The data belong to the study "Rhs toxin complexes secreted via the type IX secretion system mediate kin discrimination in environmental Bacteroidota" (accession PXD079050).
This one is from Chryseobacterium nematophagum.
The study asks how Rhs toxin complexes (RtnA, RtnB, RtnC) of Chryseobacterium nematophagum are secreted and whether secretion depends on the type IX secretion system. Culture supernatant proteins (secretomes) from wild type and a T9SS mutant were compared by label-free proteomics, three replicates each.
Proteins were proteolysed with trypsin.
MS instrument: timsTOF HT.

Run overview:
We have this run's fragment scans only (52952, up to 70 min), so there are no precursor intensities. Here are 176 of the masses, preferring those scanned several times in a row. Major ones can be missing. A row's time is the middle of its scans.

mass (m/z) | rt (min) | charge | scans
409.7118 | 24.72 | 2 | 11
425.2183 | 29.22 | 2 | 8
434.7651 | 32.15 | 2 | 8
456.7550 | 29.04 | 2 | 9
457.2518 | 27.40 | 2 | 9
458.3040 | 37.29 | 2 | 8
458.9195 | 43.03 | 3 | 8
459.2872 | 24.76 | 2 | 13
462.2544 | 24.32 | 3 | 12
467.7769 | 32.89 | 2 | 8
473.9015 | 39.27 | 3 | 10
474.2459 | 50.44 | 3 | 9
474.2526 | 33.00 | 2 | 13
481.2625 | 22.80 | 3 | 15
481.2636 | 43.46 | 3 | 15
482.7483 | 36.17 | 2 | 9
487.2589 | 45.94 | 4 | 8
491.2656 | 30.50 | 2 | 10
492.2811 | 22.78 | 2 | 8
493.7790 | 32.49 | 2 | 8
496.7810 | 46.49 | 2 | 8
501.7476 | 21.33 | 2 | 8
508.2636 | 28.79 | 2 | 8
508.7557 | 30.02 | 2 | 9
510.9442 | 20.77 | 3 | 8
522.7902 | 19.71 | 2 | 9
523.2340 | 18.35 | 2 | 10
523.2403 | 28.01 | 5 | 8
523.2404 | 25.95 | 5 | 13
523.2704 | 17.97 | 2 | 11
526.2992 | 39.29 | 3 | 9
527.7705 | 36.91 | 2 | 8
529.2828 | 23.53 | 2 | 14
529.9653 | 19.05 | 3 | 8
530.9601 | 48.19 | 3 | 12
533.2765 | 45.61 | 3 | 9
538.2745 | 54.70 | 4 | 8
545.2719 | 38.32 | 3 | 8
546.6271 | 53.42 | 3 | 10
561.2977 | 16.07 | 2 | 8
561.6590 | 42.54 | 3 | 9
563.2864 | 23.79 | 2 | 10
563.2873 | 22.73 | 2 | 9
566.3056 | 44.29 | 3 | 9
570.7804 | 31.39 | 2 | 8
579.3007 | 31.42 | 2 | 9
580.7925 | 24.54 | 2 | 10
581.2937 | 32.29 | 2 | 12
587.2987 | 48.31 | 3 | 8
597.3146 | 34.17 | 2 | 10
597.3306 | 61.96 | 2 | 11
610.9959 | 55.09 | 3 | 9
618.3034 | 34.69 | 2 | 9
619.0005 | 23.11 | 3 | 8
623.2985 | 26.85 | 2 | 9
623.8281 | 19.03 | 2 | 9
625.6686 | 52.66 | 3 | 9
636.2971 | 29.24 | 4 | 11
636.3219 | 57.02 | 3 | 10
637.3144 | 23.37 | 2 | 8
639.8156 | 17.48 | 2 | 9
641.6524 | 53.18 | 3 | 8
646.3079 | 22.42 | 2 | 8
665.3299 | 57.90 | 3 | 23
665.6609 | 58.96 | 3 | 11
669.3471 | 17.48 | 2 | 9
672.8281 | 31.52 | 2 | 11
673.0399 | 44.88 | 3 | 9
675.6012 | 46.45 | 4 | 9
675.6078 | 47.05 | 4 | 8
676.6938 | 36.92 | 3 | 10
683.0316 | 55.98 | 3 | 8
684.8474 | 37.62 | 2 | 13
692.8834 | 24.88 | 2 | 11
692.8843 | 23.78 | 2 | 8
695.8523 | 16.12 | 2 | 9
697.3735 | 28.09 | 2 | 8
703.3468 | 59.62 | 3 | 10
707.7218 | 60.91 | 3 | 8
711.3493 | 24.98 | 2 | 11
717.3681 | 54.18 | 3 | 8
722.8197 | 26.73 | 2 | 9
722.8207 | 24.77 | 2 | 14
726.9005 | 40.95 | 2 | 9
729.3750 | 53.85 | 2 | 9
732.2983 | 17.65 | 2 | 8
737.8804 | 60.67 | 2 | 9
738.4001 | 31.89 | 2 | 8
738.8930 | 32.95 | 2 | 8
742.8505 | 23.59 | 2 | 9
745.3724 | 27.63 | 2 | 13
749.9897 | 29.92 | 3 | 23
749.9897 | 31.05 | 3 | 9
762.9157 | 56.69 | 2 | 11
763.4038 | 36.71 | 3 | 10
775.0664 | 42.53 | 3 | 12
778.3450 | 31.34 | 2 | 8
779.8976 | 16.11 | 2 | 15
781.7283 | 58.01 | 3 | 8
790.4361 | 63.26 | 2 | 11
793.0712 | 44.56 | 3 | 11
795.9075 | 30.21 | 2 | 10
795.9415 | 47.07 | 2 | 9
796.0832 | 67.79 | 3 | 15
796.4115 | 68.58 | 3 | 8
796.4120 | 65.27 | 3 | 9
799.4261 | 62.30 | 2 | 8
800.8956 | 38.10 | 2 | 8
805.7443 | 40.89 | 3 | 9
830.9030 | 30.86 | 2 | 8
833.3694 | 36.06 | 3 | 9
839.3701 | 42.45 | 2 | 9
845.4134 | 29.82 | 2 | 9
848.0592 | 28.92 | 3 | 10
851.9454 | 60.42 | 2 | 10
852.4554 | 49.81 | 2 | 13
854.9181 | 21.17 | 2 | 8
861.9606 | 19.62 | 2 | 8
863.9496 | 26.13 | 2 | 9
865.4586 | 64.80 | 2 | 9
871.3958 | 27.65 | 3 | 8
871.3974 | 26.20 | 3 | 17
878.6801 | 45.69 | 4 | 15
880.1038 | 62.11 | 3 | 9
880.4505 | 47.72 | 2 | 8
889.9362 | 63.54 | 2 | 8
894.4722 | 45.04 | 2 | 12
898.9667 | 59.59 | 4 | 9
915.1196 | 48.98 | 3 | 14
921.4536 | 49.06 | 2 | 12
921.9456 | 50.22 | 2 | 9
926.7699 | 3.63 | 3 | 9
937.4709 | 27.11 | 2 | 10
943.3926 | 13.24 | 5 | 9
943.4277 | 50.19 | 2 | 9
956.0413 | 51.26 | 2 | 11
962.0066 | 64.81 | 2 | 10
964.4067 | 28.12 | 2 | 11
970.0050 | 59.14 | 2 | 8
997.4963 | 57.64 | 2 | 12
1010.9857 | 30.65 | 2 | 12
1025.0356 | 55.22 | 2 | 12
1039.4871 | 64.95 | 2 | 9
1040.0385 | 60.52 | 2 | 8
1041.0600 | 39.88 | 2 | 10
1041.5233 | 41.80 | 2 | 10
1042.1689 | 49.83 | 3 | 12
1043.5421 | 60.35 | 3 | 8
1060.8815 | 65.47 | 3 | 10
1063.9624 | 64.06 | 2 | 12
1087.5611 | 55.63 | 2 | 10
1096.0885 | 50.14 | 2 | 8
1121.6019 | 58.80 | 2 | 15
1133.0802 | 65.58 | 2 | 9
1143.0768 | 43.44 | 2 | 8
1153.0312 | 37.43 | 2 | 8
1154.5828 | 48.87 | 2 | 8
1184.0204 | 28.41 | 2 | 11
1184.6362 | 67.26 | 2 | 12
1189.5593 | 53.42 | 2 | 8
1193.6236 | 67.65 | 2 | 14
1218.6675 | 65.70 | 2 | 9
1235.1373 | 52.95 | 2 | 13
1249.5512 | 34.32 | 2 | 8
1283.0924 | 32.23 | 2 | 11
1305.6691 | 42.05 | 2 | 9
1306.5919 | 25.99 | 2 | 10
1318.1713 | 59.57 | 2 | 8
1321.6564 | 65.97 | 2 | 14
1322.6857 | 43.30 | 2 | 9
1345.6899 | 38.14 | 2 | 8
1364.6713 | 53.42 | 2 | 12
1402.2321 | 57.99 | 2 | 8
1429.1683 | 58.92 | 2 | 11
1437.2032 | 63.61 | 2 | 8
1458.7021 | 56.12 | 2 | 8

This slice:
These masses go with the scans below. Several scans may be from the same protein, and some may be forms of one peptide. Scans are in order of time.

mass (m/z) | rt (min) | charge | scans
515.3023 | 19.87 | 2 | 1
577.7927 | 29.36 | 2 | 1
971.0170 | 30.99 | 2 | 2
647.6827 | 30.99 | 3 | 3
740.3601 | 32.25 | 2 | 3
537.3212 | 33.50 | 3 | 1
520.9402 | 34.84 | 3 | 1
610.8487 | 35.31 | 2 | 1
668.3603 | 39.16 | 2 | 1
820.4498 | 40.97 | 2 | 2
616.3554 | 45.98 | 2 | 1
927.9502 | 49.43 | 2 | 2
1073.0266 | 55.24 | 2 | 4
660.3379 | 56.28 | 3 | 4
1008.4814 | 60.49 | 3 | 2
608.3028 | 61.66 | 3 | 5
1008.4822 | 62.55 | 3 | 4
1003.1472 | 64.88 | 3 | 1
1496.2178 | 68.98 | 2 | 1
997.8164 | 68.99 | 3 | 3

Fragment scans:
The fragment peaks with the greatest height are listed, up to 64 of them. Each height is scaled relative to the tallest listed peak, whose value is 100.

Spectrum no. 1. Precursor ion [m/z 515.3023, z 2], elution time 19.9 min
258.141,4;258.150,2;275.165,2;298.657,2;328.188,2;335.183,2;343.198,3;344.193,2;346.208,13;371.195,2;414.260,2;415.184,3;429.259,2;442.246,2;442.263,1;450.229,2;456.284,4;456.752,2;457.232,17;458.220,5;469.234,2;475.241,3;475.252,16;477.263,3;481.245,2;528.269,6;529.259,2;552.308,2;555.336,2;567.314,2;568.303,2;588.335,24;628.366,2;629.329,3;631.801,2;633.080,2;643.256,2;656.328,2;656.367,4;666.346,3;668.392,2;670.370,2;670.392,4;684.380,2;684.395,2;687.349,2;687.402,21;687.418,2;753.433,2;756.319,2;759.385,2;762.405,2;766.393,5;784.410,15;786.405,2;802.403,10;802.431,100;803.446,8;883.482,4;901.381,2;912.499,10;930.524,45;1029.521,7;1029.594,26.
Identified fragments:
* 346.208 = y3 +AQK
* 475.252 = y4 +E
* 588.335 = y5 +I
* 687.402 = y6 +V
* 802.431 = y7 +D
* 930.524 = y8 +K
* 343.198 = b3 +VKD
* 442.263 = b4 +V
* 684.395 = b6 +IE
* 883.482 = b8 +AQ
* 442.246 = b8^2
* 258.141 = y2-NH3
* 458.220 = y4-NH3
* 670.370 = y6-NH3
* 784.410 = y7-H2O
* 1029.594 = precursor
* 328.188 = DVI internal
* 456.284 = KDVI internal
* 457.232 = DVIE internal
Rank 1: VKDVIEAQK
Chance of being right: 0.99

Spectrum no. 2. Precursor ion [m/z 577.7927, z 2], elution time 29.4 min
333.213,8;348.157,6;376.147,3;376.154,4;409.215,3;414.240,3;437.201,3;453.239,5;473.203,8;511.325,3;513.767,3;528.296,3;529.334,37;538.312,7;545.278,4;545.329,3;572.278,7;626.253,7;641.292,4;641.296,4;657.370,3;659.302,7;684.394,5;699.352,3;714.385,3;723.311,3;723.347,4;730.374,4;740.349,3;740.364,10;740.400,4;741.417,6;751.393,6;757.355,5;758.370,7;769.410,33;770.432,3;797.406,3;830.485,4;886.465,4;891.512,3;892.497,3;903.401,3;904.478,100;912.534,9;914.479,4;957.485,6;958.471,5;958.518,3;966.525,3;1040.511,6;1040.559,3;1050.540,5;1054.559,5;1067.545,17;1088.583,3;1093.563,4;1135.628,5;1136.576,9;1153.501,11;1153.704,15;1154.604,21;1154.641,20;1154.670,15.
Identified fragments:
* 333.213 = y3 +SVK
* 529.334 = y5 +PV
* 741.417 = y7 +T[Dehydrated]E
* 904.478 = y8 +Y
* 1067.545 = y9 +Y
* 626.253 = b5
* 723.311 = b6 +P
* 511.325 = y5-H2O
* 886.465 = y8-H2O
* 376.154 = YT[Dehydrated]E internal
* 473.203 = YT[Dehydrated]EP internal
Rank 1: SYYT[Dehydrated]EPVSVK
Chance of being right: 0.60
Lower-ranked matches: SYYTE[Dehydrated]PVSVK, 0.30
Positional isomers that this scan does not fully resolve.

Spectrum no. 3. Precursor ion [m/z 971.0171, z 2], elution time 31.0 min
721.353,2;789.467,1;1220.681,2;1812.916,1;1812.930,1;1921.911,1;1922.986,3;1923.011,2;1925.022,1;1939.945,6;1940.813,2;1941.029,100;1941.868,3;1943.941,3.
Identified fragments:
* 789.467 = y6
* 1220.681 = y10
* 721.353 = b6
* 1941.029 = precursor
Rank 1: AYKDKDGQVFLFRPEK
Chance of being right: 0.60
Lower-ranked matches: none of these, 0.40

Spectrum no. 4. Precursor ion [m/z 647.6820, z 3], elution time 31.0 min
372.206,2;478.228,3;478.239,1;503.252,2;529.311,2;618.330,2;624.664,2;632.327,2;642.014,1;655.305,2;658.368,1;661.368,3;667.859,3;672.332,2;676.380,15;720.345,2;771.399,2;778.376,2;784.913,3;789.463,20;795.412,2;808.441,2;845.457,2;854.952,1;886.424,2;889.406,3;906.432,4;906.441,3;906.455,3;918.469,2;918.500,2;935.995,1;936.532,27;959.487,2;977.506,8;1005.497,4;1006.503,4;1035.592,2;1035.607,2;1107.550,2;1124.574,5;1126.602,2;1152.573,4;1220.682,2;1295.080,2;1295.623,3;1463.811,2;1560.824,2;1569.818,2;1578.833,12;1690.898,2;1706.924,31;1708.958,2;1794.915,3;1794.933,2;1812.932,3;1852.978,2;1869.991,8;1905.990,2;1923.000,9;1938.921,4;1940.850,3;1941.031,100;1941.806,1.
Identified fragments:
* 529.311 = y4
* 676.380 = y5 +F
* 789.463 = y6 +L
* 936.532 = y7 +F
* 1035.592 = y8 +V
* 1220.682 = y10 +GQ
* 1463.811 = y12 +KD
* 1578.833 = y13 +D
* 1706.924 = y14 +K
* 1869.991 = y15 +Y
* 478.228 = b4
* 778.376 = b7 +KDG
* 906.432 = b8 +Q
* 1005.497 = b9 +V
* 503.252 = b9^2
* 1152.573 = b10 +F
* 784.913 = b13^2 +LFR
* 1794.915 = b15 +PE
* 658.368 = y5-H2O
* 1560.824 = y13-H2O
* 845.457 = y14-NH3^2
* 1852.978 = y15-NH3
* 889.406 = b8-NH3
* 977.506 = a9
* 1124.574 = a10
* 642.014 = precursor-NH3^3
* 1941.031 = precursor
* 1006.503 = b9+i
Rank 1: AYKDKDGQVFLFRPEK
Chance of being right: 0.99

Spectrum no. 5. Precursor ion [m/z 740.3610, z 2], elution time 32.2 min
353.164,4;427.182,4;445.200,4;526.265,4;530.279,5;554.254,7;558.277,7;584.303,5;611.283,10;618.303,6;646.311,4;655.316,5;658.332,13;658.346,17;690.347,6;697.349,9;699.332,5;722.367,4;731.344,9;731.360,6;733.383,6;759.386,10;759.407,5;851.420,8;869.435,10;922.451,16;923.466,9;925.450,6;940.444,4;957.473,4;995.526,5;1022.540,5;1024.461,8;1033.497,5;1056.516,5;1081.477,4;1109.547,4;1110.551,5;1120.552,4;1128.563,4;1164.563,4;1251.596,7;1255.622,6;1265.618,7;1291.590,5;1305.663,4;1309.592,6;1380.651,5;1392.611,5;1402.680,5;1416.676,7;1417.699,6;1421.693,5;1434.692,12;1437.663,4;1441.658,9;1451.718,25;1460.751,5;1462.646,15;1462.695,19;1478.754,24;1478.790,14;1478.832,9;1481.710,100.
Identified fragments:
* 658.346 = y6
* 759.386 = y7 +T
* 922.451 = y8 +Y
* 1251.596 = y11 +DTI
* 445.200 = b4
* 558.277 = b5 +I
* 427.182 = b4-H2O
* 530.279 = a5
* 731.360 = precursor-H2O^2
Rank 1: IN[Deamidated]DTIYTPPTSEK
Chance of being right: 0.75
Lower-ranked matches: none of these, 0.25

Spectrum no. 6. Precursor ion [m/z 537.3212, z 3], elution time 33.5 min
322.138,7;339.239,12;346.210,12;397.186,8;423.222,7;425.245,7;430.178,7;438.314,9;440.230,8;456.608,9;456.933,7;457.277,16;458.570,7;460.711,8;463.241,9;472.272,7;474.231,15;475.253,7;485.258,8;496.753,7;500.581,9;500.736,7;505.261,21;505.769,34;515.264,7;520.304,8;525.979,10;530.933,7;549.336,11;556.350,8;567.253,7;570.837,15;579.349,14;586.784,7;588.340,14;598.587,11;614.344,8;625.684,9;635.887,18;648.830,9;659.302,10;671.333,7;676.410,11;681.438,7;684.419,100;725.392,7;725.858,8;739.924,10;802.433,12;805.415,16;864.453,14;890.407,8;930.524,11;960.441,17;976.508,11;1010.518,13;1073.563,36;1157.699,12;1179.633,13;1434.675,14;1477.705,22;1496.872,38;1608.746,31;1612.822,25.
Against scan 1, this peptide measures about 580.35 Da heavier. Shared peaks include that scan's y3, y4, y5, y7 and y8.
Identified fragments:
* 346.210 = y3 +AQK
* 475.253 = y4 +E
* 588.340 = y5 +I
* 802.433 = y7 +DV
* 930.524 = y8 +K
* 1157.699 = y10 +KV
* 579.349 = y10^2
* 635.887 = y11^2 +I
* 684.419 = y12^2 +P
* 1496.872 = y13 +E
* 570.837 = y10-NH3^2
* 339.239 = PIK internal
Rank 1: IEPIKVKDVIEAQK
Chance of being right: 0.99

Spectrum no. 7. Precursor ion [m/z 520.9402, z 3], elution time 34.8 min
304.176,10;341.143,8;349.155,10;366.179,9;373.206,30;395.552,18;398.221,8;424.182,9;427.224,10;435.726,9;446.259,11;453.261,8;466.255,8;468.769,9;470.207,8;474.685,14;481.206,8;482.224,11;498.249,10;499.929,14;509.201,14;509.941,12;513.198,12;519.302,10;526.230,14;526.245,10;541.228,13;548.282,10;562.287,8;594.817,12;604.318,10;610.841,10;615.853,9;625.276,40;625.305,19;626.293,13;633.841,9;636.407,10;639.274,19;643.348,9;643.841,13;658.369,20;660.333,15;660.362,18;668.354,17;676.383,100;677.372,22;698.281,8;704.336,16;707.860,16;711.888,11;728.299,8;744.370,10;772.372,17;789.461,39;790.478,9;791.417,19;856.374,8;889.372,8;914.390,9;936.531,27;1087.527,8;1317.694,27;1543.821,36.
Against scan 4, this peptide measures about 380.23 Da lighter. Shared peaks include scan 4's y5, y6 and y7.
Identified fragments:
* 373.206 = y3 +PEK
* 676.383 = y5 +FR
* 789.461 = y6 +L
* 936.531 = y7 +F
* 468.769 = y7^2
* 610.841 = y10^2 +GQV
* 668.354 = y11^2 +D
* 341.143 = b3 +D[Dehydrated]KD
* 526.230 = b5 +GQ
* 625.305 = b6 +V
* 772.372 = b7 +F
* 594.817 = b10^2 +LFR
* 643.348 = b11^2 +P
* 707.860 = b12^2 +E
* 658.369 = y5-H2O
* 1317.694 = y11-H2O
* 509.201 = b5-NH3
* 744.370 = a7
* 304.176 = FR internal
Rank 1: D[Dehydrated]KDGQVFLFRPEK
Chance of being right: 0.70
Lower-ranked matches: DKD[Dehydrated]GQVFLFRPEK, 0.20
Positional isomers that this scan does not fully resolve.

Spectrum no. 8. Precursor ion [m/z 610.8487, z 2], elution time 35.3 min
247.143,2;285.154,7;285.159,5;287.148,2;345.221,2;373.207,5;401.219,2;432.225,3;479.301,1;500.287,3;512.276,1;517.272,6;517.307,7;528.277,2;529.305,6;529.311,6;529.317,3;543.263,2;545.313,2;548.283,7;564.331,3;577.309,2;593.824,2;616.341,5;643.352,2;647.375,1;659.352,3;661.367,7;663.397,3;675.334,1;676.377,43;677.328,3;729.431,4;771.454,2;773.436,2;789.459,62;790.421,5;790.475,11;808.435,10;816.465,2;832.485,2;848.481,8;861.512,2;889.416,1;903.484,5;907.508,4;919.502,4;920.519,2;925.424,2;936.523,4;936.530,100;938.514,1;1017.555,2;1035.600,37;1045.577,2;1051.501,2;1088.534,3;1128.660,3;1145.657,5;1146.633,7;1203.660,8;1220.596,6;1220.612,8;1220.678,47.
Against scan 4, this peptide measures about 720.34 Da lighter. Shared peaks include scan 4's y4, y5, y6, y7 and y8. Moved by the same mass: scan 4's b9 to 285.154 (b3 here), b10 to 432.225 (b4 here).
Identified fragments:
* 373.207 = y3 +PEK
* 529.311 = y4 +R
* 676.377 = y5 +F
* 789.459 = y6 +L
* 936.530 = y7 +F
* 1035.600 = y8 +V
* 285.154 = b3 +GQV
* 432.225 = b4 +F
* 545.313 = b5 +L
* 848.481 = b7 +FR
* 512.276 = y4-NH3
* 659.352 = y5-NH3
* 771.454 = y6-H2O
* 919.502 = y7-NH3
* 1145.657 = y9-H2O
* 1146.633 = y9-NH3
* 528.277 = b5-NH3
* 1220.678 = precursor
* 247.143 = VF internal
* 564.331 = FLFR internal
Rank 1: GQVFLFRPEK
Chance of being right: 0.99

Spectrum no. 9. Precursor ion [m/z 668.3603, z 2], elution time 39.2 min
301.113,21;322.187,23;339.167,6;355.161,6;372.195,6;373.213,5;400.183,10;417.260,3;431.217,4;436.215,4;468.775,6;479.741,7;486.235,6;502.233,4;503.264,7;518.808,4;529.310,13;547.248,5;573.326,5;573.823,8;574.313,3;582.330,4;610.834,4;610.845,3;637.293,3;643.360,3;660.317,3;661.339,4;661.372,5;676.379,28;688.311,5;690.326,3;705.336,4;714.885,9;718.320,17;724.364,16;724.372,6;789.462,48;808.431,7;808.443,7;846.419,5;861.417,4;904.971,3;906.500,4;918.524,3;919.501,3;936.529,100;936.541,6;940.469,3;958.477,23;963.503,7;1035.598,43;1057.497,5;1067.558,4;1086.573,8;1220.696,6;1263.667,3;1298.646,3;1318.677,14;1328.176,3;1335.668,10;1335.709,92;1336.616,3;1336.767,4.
Compared with scan 8, this peptide measures about 115.02 Da heavier. Shared peaks include scan 8's y3, y4, y5, y6, y7 and y8. Shifted by that mass: scan 8's b3 to 400.183 (b4 here), b4 to 547.248 (b5 here), b7 to 963.503 (b8 here).
Identified fragments:
* 373.213 = y3 +PEK
* 529.310 = y4 +R
* 676.379 = y5 +F
* 789.462 = y6 +L
* 936.529 = y7 +F
* 468.775 = y7^2
* 1035.598 = y8 +V
* 582.330 = y9^2 +Q
* 1220.696 = y10 +G
* 610.845 = y10^2
* 301.113 = b3 +DGQ
* 400.183 = b4 +V
* 547.248 = b5 +F
* 963.503 = b8 +LFR
* 918.524 = y7-H2O
* 919.501 = y7-NH3
* 573.326 = y9-H2O^2
* 573.823 = y9-NH3^2
* 1335.709 = precursor
* 417.260 = LFR internal
Rank 1: DGQVFLFRPEK
Chance of being right: 0.99

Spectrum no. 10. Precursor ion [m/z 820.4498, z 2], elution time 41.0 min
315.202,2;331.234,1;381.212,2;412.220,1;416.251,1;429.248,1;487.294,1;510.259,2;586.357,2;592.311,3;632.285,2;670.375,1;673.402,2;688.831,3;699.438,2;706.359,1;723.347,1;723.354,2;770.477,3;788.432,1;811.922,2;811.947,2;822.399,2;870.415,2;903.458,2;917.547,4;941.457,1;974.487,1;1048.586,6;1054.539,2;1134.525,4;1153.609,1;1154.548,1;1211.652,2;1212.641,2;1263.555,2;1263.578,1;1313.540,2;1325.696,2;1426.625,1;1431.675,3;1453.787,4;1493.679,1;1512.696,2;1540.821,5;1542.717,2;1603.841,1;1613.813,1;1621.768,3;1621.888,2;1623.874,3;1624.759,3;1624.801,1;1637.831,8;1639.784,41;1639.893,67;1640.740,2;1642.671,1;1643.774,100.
Identified fragments:
* 315.202 = y3 +PAK
* 416.251 = y4 +T
* 586.357 = y6 +VA
* 699.438 = y7 +I
* 770.477 = y8 +A
* 917.547 = y9 +F
* 1048.586 = y10 +M
* 1211.652 = y11 +Y
* 670.375 = y12^2 +K
* 1453.787 = y13 +N
* 1540.821 = y14 +S
* 429.248 = b4
* 592.311 = b5 +Y
* 723.347 = b6 +M
* 870.415 = b7 +F
* 941.457 = b8 +A
* 1054.539 = b9 +I
* 1153.609 = b10 +V
* 1325.696 = b12 +AT
* 412.220 = b4-NH3
* 1639.893 = precursor
Rank 1: VSNKYMFAIVATPAK
Chance of being right: 0.99

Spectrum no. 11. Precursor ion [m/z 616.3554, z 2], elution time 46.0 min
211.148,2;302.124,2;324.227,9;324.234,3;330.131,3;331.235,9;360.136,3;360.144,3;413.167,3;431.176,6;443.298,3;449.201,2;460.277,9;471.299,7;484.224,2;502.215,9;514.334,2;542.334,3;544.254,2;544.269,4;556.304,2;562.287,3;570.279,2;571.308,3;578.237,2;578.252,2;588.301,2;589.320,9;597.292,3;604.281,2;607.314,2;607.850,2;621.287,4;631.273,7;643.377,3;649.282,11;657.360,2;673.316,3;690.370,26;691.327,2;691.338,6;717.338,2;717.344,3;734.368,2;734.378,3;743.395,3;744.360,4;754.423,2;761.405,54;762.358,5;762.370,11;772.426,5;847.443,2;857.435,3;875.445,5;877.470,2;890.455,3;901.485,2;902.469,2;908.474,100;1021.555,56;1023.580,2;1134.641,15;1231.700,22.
Identified fragments:
* 331.235 = y3 +ALK
* 460.277 = y4 +E
* 589.320 = y5 +E
* 690.370 = y6 +T
* 761.405 = y7 +A
* 908.474 = y8 +F
* 1021.555 = y9 +I
* 1134.641 = y10 +L
* 211.148 = b2 +PL
* 324.227 = b3 +I
* 471.299 = b4 +F
* 542.334 = b5 +A
* 643.377 = b6 +T
* 772.426 = b7 +E
* 571.308 = y5-H2O
* 743.395 = y7-H2O
* 890.455 = y8-H2O
* 754.423 = b7-H2O
* 1231.700 = precursor
* 330.131 = EEA internal
* 360.144 = TEE internal
* 431.176 = ATEE internal
* 449.201 = FATE internal
Rank 1: PLIFATEEALK
Chance of being right: 0.99

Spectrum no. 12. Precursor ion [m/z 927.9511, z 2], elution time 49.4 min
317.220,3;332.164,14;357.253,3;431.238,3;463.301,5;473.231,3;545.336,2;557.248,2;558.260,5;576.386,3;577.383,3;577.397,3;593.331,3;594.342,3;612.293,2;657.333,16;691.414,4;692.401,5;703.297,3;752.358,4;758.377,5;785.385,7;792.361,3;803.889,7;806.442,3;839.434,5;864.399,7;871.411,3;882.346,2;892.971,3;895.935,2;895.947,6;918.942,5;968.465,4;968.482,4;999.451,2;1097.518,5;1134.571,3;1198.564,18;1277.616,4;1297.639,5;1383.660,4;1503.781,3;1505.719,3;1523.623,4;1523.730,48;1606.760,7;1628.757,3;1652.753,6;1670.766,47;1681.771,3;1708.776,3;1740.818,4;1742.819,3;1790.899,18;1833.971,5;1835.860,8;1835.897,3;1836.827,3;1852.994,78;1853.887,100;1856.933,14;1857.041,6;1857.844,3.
Identified fragments:
* 317.220 = y3 +GLK
* 545.336 = y5 +LD
* 692.401 = y6 +F
* 839.434 = y7 +M[Oxidation]
* 968.482 = y8 +E
* 1097.518 = y9 +E
* 1198.564 = y10 +T
* 1297.639 = y11 +V
* 1523.730 = y13 +PE
* 1670.766 = y14 +M[Oxidation]
* 871.411 = y15^2 +A
* 332.164 = b3 +LAM[Oxidation]
* 558.260 = b5 +PE
* 657.333 = b6 +V
* 758.377 = b7 +T
* 1708.776 = b15
* 1134.571 = y10-CH4SO
* 1505.719 = y13-H2O
* 1606.760 = y14-CH4SO
* 1652.753 = y14-H2O
* 593.331 = b6-CH4SO
* 895.947 = precursor-CH4SO^2
* 918.942 = precursor-H2O^2
Rank 1: LAM[Oxidation]PEVTEEM[Oxidation]FLDGLK
Chance of being right: 0.99
Probable co-eluting peptide: HVILLDDEGNEFILPK, charge 2, m/z 926.50; its peaks: b4 463.301, b5 576.386, b6 691.414, b7 806.442

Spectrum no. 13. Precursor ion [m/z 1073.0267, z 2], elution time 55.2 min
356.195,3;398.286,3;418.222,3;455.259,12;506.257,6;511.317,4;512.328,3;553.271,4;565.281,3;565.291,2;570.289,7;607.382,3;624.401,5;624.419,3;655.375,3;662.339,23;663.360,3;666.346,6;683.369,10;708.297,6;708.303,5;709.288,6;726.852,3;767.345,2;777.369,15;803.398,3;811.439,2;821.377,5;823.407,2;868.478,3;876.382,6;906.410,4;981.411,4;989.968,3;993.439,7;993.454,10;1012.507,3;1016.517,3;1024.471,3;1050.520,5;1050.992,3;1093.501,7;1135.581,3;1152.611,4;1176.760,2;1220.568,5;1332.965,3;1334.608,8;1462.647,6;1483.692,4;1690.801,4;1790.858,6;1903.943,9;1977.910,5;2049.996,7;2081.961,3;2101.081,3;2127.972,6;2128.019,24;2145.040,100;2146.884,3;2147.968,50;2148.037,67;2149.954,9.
Identified fragments:
* 418.222 = y3 +GWR
* 565.291 = y4 +F
* 662.339 = y5 +P
* 777.369 = y6 +D
* 906.410 = y7 +E
* 993.439 = y8 +S
* 1220.568 = y10 +NL
* 1334.608 = y11 +N
* 1462.647 = y12 +Q
* 1690.801 = y14 +DL
* 356.195 = b3 +NQL
* 455.259 = b4 +V
* 570.289 = b5 +D
* 683.369 = b6 +L
* 811.439 = b7 +Q
* 1152.611 = b10 +NNL
* 1483.692 = b13 +SED
* 553.271 = b5-NH3
* 666.346 = b6-NH3
* 1135.581 = b10-NH3
* 655.375 = a6
* 2145.040 = precursor
Rank 1: NQLVDLQNNLSEDPFGWR
Chance of being right: 0.99

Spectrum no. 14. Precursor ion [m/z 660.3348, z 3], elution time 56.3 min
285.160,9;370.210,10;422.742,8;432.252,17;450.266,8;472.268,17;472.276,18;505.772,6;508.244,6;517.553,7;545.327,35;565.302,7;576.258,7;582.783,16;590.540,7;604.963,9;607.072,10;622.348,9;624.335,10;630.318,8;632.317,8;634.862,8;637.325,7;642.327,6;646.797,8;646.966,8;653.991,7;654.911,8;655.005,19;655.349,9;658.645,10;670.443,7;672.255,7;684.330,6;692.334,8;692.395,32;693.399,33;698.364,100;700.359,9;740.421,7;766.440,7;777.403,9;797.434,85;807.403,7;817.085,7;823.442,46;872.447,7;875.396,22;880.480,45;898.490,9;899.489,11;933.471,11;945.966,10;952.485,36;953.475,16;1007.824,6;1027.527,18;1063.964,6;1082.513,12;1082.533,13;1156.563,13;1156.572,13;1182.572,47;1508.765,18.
Identified fragments:
* 432.252 = y4
* 545.327 = y5 +L
* 692.395 = y6 +F
* 823.442 = y7 +M
* 952.485 = y8 +E
* 1182.572 = y10 +TE
* 472.268 = b4
* 285.160 = b5^2 +P
* 698.364 = b6 +E
* 797.434 = b7 +V
* 898.490 = b8 +T
* 1027.527 = b9 +E
* 1156.563 = b10 +E
* 582.783 = y10-H2O^2
* 632.317 = y11-H2O^2
* 880.480 = b8-H2O
Rank 1: RLAMPEVTEEMFLDGLK
Chance of being right: 0.99

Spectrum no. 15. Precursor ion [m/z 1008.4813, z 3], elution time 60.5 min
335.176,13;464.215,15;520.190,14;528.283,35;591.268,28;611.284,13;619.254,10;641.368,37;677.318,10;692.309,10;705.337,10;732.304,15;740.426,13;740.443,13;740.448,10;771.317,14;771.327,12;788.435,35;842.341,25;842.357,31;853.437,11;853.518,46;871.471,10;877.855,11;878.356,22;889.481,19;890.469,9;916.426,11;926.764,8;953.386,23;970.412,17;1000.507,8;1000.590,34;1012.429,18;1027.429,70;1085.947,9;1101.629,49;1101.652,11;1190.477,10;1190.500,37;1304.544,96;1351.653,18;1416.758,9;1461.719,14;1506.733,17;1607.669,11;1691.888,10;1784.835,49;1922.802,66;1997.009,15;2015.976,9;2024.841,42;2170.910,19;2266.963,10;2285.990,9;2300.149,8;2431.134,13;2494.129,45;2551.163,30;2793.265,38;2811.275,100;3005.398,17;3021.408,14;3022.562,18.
Identified fragments:
* 335.176 = y3 +GMK
* 464.215 = y4 +E
* 611.284 = y5 +F
* 771.317 = y6 +C[Carbamidomethyl]
* 842.357 = y7 +A
* 970.412 = y8 +Q
* 1027.429 = y9 +G
* 1190.500 = y10 +Y
* 1304.544 = y11 +N
* 1607.669 = y14 +M[Oxidation]GV
* 877.855 = y15^2 +M[Oxidation]
* 1922.802 = y17 +PA
* 1012.429 = y18^2 +T
* 2170.910 = y19 +F
* 1085.947 = y19^2
* 2494.129 = y22 +PLL
* 2551.163 = y23 +G
* 2811.275 = y25 +PY
* 740.426 = b7
* 853.518 = b8 +L
* 1000.590 = b9 +F
* 1101.629 = b10 +T
* 1416.758 = b13 +PAM[Oxidation]
* 1997.009 = b18
* 953.386 = y8-NH3
* 2266.963 = y20-NH3
* 2793.265 = y25-H2O
* 520.190 = PAM[Oxidation]M[Oxidation]G internal
* 528.283 = PYGPL internal
* 641.368 = PYGPLL internal
* 878.356 = y15^2+i
Rank 1: LVPYGPLLFTPAM[Oxidation]M[Oxidation]GVNYGQAC[Carbamidomethyl]FEGMK
Chance of being right: 0.99

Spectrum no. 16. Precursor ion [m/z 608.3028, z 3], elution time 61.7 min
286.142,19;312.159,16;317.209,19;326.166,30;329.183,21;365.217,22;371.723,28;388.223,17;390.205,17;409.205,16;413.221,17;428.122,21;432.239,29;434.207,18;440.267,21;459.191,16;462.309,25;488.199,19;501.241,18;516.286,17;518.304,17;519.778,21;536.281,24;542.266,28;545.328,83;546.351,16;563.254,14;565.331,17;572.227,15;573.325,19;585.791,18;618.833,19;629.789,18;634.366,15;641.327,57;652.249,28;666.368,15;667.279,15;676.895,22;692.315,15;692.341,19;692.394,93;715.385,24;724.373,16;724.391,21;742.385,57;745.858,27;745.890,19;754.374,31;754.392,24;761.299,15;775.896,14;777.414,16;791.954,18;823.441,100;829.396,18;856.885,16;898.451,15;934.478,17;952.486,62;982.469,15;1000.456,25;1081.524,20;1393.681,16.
Against scan 14, this peptide measures about 156.10 Da lighter. The peaks in common include scan 14's y5, y6, y7 and y8. Shifted by that mass: scan 14's b6 to 542.266 (b5 here), b7 to 641.327 (b6 here), b8 to 742.385 (b7 here), b10 to 1000.456 (b9 here).
Identified fragments:
* 432.239 = y4
* 545.328 = y5 +L
* 692.394 = y6 +F
* 823.441 = y7 +M
* 952.486 = y8 +E
* 1081.524 = y9 +E
* 754.374 = y13^2
* 413.221 = b4
* 542.266 = b5 +E
* 641.327 = b6 +V
* 742.385 = b7 +T
* 1000.456 = b9 +EE
* 934.478 = y8-H2O
* 1393.681 = y12-NH3
* 745.858 = y13-NH3^2
* 724.373 = b7-H2O
* 982.469 = b9-H2O
Rank 1: LAMPEVTEEMFLDGLK
Chance of being right: 0.99

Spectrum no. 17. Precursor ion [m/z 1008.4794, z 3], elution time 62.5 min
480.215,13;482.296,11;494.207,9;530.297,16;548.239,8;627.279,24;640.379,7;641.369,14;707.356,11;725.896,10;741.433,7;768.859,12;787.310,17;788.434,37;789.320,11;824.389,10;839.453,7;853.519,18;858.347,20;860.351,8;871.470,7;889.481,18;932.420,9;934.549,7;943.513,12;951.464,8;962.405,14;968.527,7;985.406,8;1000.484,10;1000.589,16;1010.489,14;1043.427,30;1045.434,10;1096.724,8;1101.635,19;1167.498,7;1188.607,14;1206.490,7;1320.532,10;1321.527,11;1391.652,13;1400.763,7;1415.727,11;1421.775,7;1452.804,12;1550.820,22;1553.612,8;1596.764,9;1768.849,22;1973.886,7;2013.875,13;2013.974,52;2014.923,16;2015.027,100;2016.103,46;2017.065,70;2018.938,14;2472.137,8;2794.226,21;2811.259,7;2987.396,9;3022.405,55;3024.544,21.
Same precursor as scan 15, but 2 min later. A modification may sit on another residue here, which would move the fragments between the two sites. Recurring here: scan 15's b8, b9, b10 and y25.
Identified fragments:
* 480.215 = y4
* 627.279 = y5 +F
* 787.310 = y6 +C[Carbamidomethyl]
* 858.347 = y7 +A
* 1043.427 = y9 +GQ
* 1206.490 = y10 +Y
* 1320.532 = y11 +N
* 2811.259 = y25
* 530.297 = b5
* 853.519 = b8 +PLL
* 1000.589 = b9 +F
* 1101.635 = b10 +T
* 1400.763 = b13 +PAM
* 2794.226 = y25-NH3
* 641.369 = PYGPLL internal
* 1321.527 = y11+i
Rank 1: LVPYGPLLFTPAMM[Oxidation]GVNYGQAC[Carbamidomethyl]FEGM[Oxidation]K
Chance of being right: 0.90
Lower-ranked matches: LVPYGPLLFTPAM[Oxidation]MGVNYGQAC[Carbamidomethyl]FEGM[Oxidation]K, 0.05
Positional isomers that this scan does not fully resolve.

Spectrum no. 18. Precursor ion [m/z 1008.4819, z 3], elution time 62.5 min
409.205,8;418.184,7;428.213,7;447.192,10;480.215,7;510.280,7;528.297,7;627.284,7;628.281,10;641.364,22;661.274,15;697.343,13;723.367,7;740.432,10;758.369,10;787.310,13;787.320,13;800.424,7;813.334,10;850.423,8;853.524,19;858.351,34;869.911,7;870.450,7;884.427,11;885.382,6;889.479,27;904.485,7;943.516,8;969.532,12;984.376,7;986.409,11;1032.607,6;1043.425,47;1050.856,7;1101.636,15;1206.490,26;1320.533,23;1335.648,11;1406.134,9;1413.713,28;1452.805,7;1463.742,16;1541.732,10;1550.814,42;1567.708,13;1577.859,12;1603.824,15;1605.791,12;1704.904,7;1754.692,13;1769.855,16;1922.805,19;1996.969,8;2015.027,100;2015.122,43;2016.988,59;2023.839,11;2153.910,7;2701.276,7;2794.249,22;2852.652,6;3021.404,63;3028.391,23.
Same precursor as scan 15, but 2 min later. A modification may sit on another residue here, which would move the fragments between the two sites. The peaks in common include that scan's b7, b8, b10 and y17.
Identified fragments:
* 480.215 = y4
* 627.284 = y5 +F
* 787.310 = y6 +C[Carbamidomethyl]
* 858.351 = y7 +A
* 986.409 = y8 +Q
* 1043.425 = y9 +G
* 1206.490 = y10 +Y
* 1320.533 = y11 +N
* 1754.692 = y15
* 1922.805 = y17 +PA
* 2023.839 = y18 +T
* 1406.134 = y25^2
* 740.432 = b7
* 853.524 = b8 +L
* 1101.636 = b10 +FT
* 2153.910 = y19-NH3
* 2794.249 = y25-NH3
* 641.364 = PYGPLL internal
Rank 1: LVPYGPLLFTPAMM[Oxidation]GVNYGQAC[Carbamidomethyl]FEGM[Oxidation]K
Chance of being right: 0.60
Lower-ranked matches: LVPYGPLLFTPAM[Oxidation]MGVNYGQAC[Carbamidomethyl]FEGM[Oxidation]K, 0.35
Positional isomers that this scan does not fully resolve.

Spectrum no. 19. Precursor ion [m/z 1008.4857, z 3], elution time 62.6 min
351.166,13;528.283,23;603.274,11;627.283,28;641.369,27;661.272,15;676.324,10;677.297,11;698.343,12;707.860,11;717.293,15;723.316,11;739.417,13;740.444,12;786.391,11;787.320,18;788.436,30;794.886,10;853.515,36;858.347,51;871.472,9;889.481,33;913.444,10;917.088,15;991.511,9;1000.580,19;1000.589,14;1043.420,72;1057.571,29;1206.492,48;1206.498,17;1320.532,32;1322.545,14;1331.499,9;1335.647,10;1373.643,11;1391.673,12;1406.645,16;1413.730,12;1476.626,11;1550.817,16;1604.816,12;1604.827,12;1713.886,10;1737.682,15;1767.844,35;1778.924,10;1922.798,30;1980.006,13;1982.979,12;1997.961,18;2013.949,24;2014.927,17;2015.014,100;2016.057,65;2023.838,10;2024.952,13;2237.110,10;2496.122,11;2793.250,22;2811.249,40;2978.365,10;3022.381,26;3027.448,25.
Same precursor as scan 15, but 2 min later. A modification may sit on another residue here, which would move the fragments between the two sites. The peaks in common include scan 15's b8, b9, y17 and y25.
Identified fragments:
* 351.166 = y3 +GM[Oxidation]K
* 627.283 = y5 +FE
* 787.320 = y6 +C[Carbamidomethyl]
* 858.347 = y7 +A
* 1043.420 = y9 +GQ
* 1206.492 = y10 +Y
* 1320.532 = y11 +N
* 1476.626 = y13 +GV
* 1922.798 = y17
* 2023.838 = y18 +T
* 2811.249 = y25
* 740.444 = b7
* 853.515 = b8 +L
* 1000.589 = b9 +F
* 1604.827 = b15
* 2237.110 = b21
* 723.316 = y6-CH4SO
* 1737.682 = y15-NH3
* 2793.250 = y25-H2O
* 528.283 = PYGPL internal
* 641.369 = PYGPLL internal
Rank 1: LVPYGPLLFTPAMM[Oxidation]GVNYGQAC[Carbamidomethyl]FEGM[Oxidation]K
Chance of being right: 0.55
Lower-ranked matches: LVPYGPLLFTPAM[Oxidation]MGVNYGQAC[Carbamidomethyl]FEGM[Oxidation]K, 0.45
Positional isomers that this scan does not fully resolve.

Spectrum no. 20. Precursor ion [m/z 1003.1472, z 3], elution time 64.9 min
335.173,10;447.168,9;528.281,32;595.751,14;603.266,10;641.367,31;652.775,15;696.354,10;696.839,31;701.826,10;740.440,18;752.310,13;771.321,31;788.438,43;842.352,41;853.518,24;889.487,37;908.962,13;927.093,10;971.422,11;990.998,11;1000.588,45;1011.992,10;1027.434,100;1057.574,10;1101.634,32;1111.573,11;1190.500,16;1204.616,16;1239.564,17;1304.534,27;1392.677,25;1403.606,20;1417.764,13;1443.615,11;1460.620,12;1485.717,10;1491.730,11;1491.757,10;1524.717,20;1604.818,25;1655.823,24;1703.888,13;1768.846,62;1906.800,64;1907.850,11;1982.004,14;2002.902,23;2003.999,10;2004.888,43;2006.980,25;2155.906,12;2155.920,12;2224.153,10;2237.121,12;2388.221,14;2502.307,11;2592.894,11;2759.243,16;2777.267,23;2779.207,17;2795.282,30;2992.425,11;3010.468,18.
Relative to scan 17, the neutral mass is about 16.00 Da lighter. Shared peaks include scan 17's b8, b9 and b10. Shifted by that mass: that scan's y6 to 771.321, y7 to 842.352, y9 to 1027.434, y10 to 1190.500, y11 to 1304.534.
Identified fragments:
* 335.173 = y3 +GMK
* 771.321 = y6 +C[Carbamidomethyl]FE
* 842.352 = y7 +A
* 1027.434 = y9 +GQ
* 1190.500 = y10 +Y
* 595.751 = y10^2
* 1304.534 = y11 +N
* 652.775 = y11^2
* 1403.606 = y12 +V
* 1460.620 = y13 +G
* 1906.800 = y17
* 1239.564 = y22^2
* 2795.282 = y25 +PYG
* 740.440 = b7
* 853.518 = b8 +L
* 1000.588 = b9 +F
* 1101.634 = b10 +T
* 1604.818 = b15
* 1703.888 = b16 +V
* 2237.121 = b21
* 1443.615 = y13-NH3
* 2777.267 = y25-H2O
* 528.281 = PYGPL internal
* 603.266 = PAM[Oxidation]MGV internal
* 641.367 = PYGPLL internal
Rank 1: LVPYGPLLFTPAM[Oxidation]MGVNYGQAC[Carbamidomethyl]FEGMK
Chance of being right: 0.50
Lower-ranked matches: LVPYGPLLFTPAMM[Oxidation]GVNYGQAC[Carbamidomethyl]FEGMK, 0.45
Positional isomers that this scan does not fully resolve.

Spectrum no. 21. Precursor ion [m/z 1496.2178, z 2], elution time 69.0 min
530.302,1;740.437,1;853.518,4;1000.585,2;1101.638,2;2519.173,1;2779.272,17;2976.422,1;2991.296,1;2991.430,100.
Compared with scan 17, the neutral mass is about 32.00 Da lighter. The peaks in common include scan 17's b5, b8, b9 and b10. Moved by the same mass: scan 17's y25 to 2779.272.
Identified fragments:
* 2519.173 = y23
* 2779.272 = y25 +PY
* 530.302 = b5
* 740.437 = b7 +PL
* 853.518 = b8 +L
* 1000.585 = b9 +F
* 1101.638 = b10 +T
* 2991.430 = precursor
Rank 1: LVPYGPLLFTPAMMGVNYGQAC[Carbamidomethyl]FEGMK
Chance of being right: 0.90

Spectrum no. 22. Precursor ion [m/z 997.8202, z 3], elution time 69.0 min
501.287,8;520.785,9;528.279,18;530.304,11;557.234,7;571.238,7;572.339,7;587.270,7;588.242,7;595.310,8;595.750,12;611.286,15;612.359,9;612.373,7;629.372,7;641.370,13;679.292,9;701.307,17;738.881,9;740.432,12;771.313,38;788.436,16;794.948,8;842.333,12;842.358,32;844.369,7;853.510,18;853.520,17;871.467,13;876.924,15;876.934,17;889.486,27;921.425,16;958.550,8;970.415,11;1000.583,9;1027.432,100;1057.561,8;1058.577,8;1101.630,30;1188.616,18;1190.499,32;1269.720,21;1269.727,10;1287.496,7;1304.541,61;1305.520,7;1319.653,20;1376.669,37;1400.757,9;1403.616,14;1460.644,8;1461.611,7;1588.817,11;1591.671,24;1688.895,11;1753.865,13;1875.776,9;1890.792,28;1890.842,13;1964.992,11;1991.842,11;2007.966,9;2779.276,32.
The same neutral mass as scan 21, at another charge and at about the same time. Recurring here: scan 21's b5, b7, b8, b9, b10 and y25.
Identified fragments:
* 611.286 = y5
* 771.313 = y6 +C[Carbamidomethyl]
* 842.358 = y7 +A
* 970.415 = y8 +Q
* 1027.432 = y9 +G
* 1190.499 = y10 +Y
* 595.750 = y10^2
* 1304.541 = y11 +N
* 1403.616 = y12 +V
* 1460.644 = y13 +G
* 1591.671 = y14 +M
* 1890.792 = y17 +PAM
* 1991.842 = y18 +T
* 2779.276 = y25
* 530.304 = b5
* 740.432 = b7 +PL
* 853.520 = b8 +L
* 1000.583 = b9 +F
* 1101.630 = b10 +T
* 1269.727 = b12 +PA
* 1400.757 = b13 +M
* 1588.817 = b15 +MG
* 1964.992 = b18 +VNY
* 1287.496 = y11-NH3
* 528.279 = PYGPL internal
* 587.270 = PAMMGV internal
* 641.370 = PYGPLL internal
Rank 1: LVPYGPLLFTPAMMGVNYGQAC[Carbamidomethyl]FEGMK
Chance of being right: 0.99

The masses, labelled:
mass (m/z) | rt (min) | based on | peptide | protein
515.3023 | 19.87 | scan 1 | VKDVIEAQK | Branched-chain-amino-acid aminotransferase (A0A3M7LCS0)
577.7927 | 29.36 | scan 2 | SYYT[Dehydrated]EPVSVK (site uncertain) | Branched-chain-amino-acid aminotransferase (A0A3M7LCS0)
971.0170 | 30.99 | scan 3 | AYKDKDGQVFLFRPEK (uncertain) | Branched-chain-amino-acid aminotransferase (A0A3M7LCS0), if the peptide is right
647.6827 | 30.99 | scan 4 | AYKDKDGQVFLFRPEK | Branched-chain-amino-acid aminotransferase (A0A3M7LCS0)
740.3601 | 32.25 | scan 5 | IN[Deamidated]DTIYTPPTSEK (uncertain) | Branched-chain-amino-acid aminotransferase (A0A3M7LCS0), if the peptide is right
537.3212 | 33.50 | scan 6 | IEPIKVKDVIEAQK | Branched-chain-amino-acid aminotransferase (A0A3M7LCS0)
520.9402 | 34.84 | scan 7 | D[Dehydrated]KDGQVFLFRPEK (site uncertain) | Branched-chain-amino-acid aminotransferase (A0A3M7LCS0)
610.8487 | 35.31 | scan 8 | GQVFLFRPEK | Branched-chain-amino-acid aminotransferase (A0A3M7LCS0)
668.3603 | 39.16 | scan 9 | DGQVFLFRPEK | Branched-chain-amino-acid aminotransferase (A0A3M7LCS0)
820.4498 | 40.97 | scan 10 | VSNKYMFAIVATPAK | Branched-chain-amino-acid aminotransferase (A0A3M7LCS0)
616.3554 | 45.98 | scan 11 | PLIFATEEALK | Branched-chain-amino-acid aminotransferase (A0A3M7LCS0)
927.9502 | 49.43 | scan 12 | LAM[Oxidation]PEVTEEM[Oxidation]FLDGLK | Branched-chain-amino-acid aminotransferase (A0A3M7LCS0)
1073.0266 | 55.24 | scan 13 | NQLVDLQNNLSEDPFGWR | Branched-chain-amino-acid aminotransferase (A0A3M7LCS0)
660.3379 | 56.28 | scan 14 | RLAMPEVTEEMFLDGLK | Branched-chain-amino-acid aminotransferase (A0A3M7LCS0)
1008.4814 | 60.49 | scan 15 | LVPYGPLLFTPAM[Oxidation]M[Oxidation]GVNYGQAC[Carbamidomethyl]FEGMK | Branched-chain-amino-acid aminotransferase (A0A3M7LCS0)
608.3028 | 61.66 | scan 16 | LAMPEVTEEMFLDGLK | Branched-chain-amino-acid aminotransferase (A0A3M7LCS0)
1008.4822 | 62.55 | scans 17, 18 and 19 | LVPYGPLLFTPAMM[Oxidation]GVNYGQAC[Carbamidomethyl]FEGM[Oxidation]K (site uncertain) | Branched-chain-amino-acid aminotransferase (A0A3M7LCS0)
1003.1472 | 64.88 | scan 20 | LVPYGPLLFTPAM[Oxidation]MGVNYGQAC[Carbamidomethyl]FEGMK (site uncertain) | Branched-chain-amino-acid aminotransferase (A0A3M7LCS0)
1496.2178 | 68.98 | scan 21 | LVPYGPLLFTPAMMGVNYGQAC[Carbamidomethyl]FEGMK | Branched-chain-amino-acid aminotransferase (A0A3M7LCS0)
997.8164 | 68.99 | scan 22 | LVPYGPLLFTPAMMGVNYGQAC[Carbamidomethyl]FEGMK | Branched-chain-amino-acid aminotransferase (A0A3M7LCS0)

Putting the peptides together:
- Scans 1, 2, 4, 6, 7, 8, 9, 10, 11, 12, 13, 14, 15, 16, 17, 18, 19, 20, 21 and 22: 13 peptides of Branched-chain-amino-acid aminotransferase (D1632_09780, A0A3M7LCS0). These scans cover residues 44-86, 97-113, 135-145, 148-172, 270-283 and 329-346 of its 357 residues. Scans 3 and 5 may belong here too.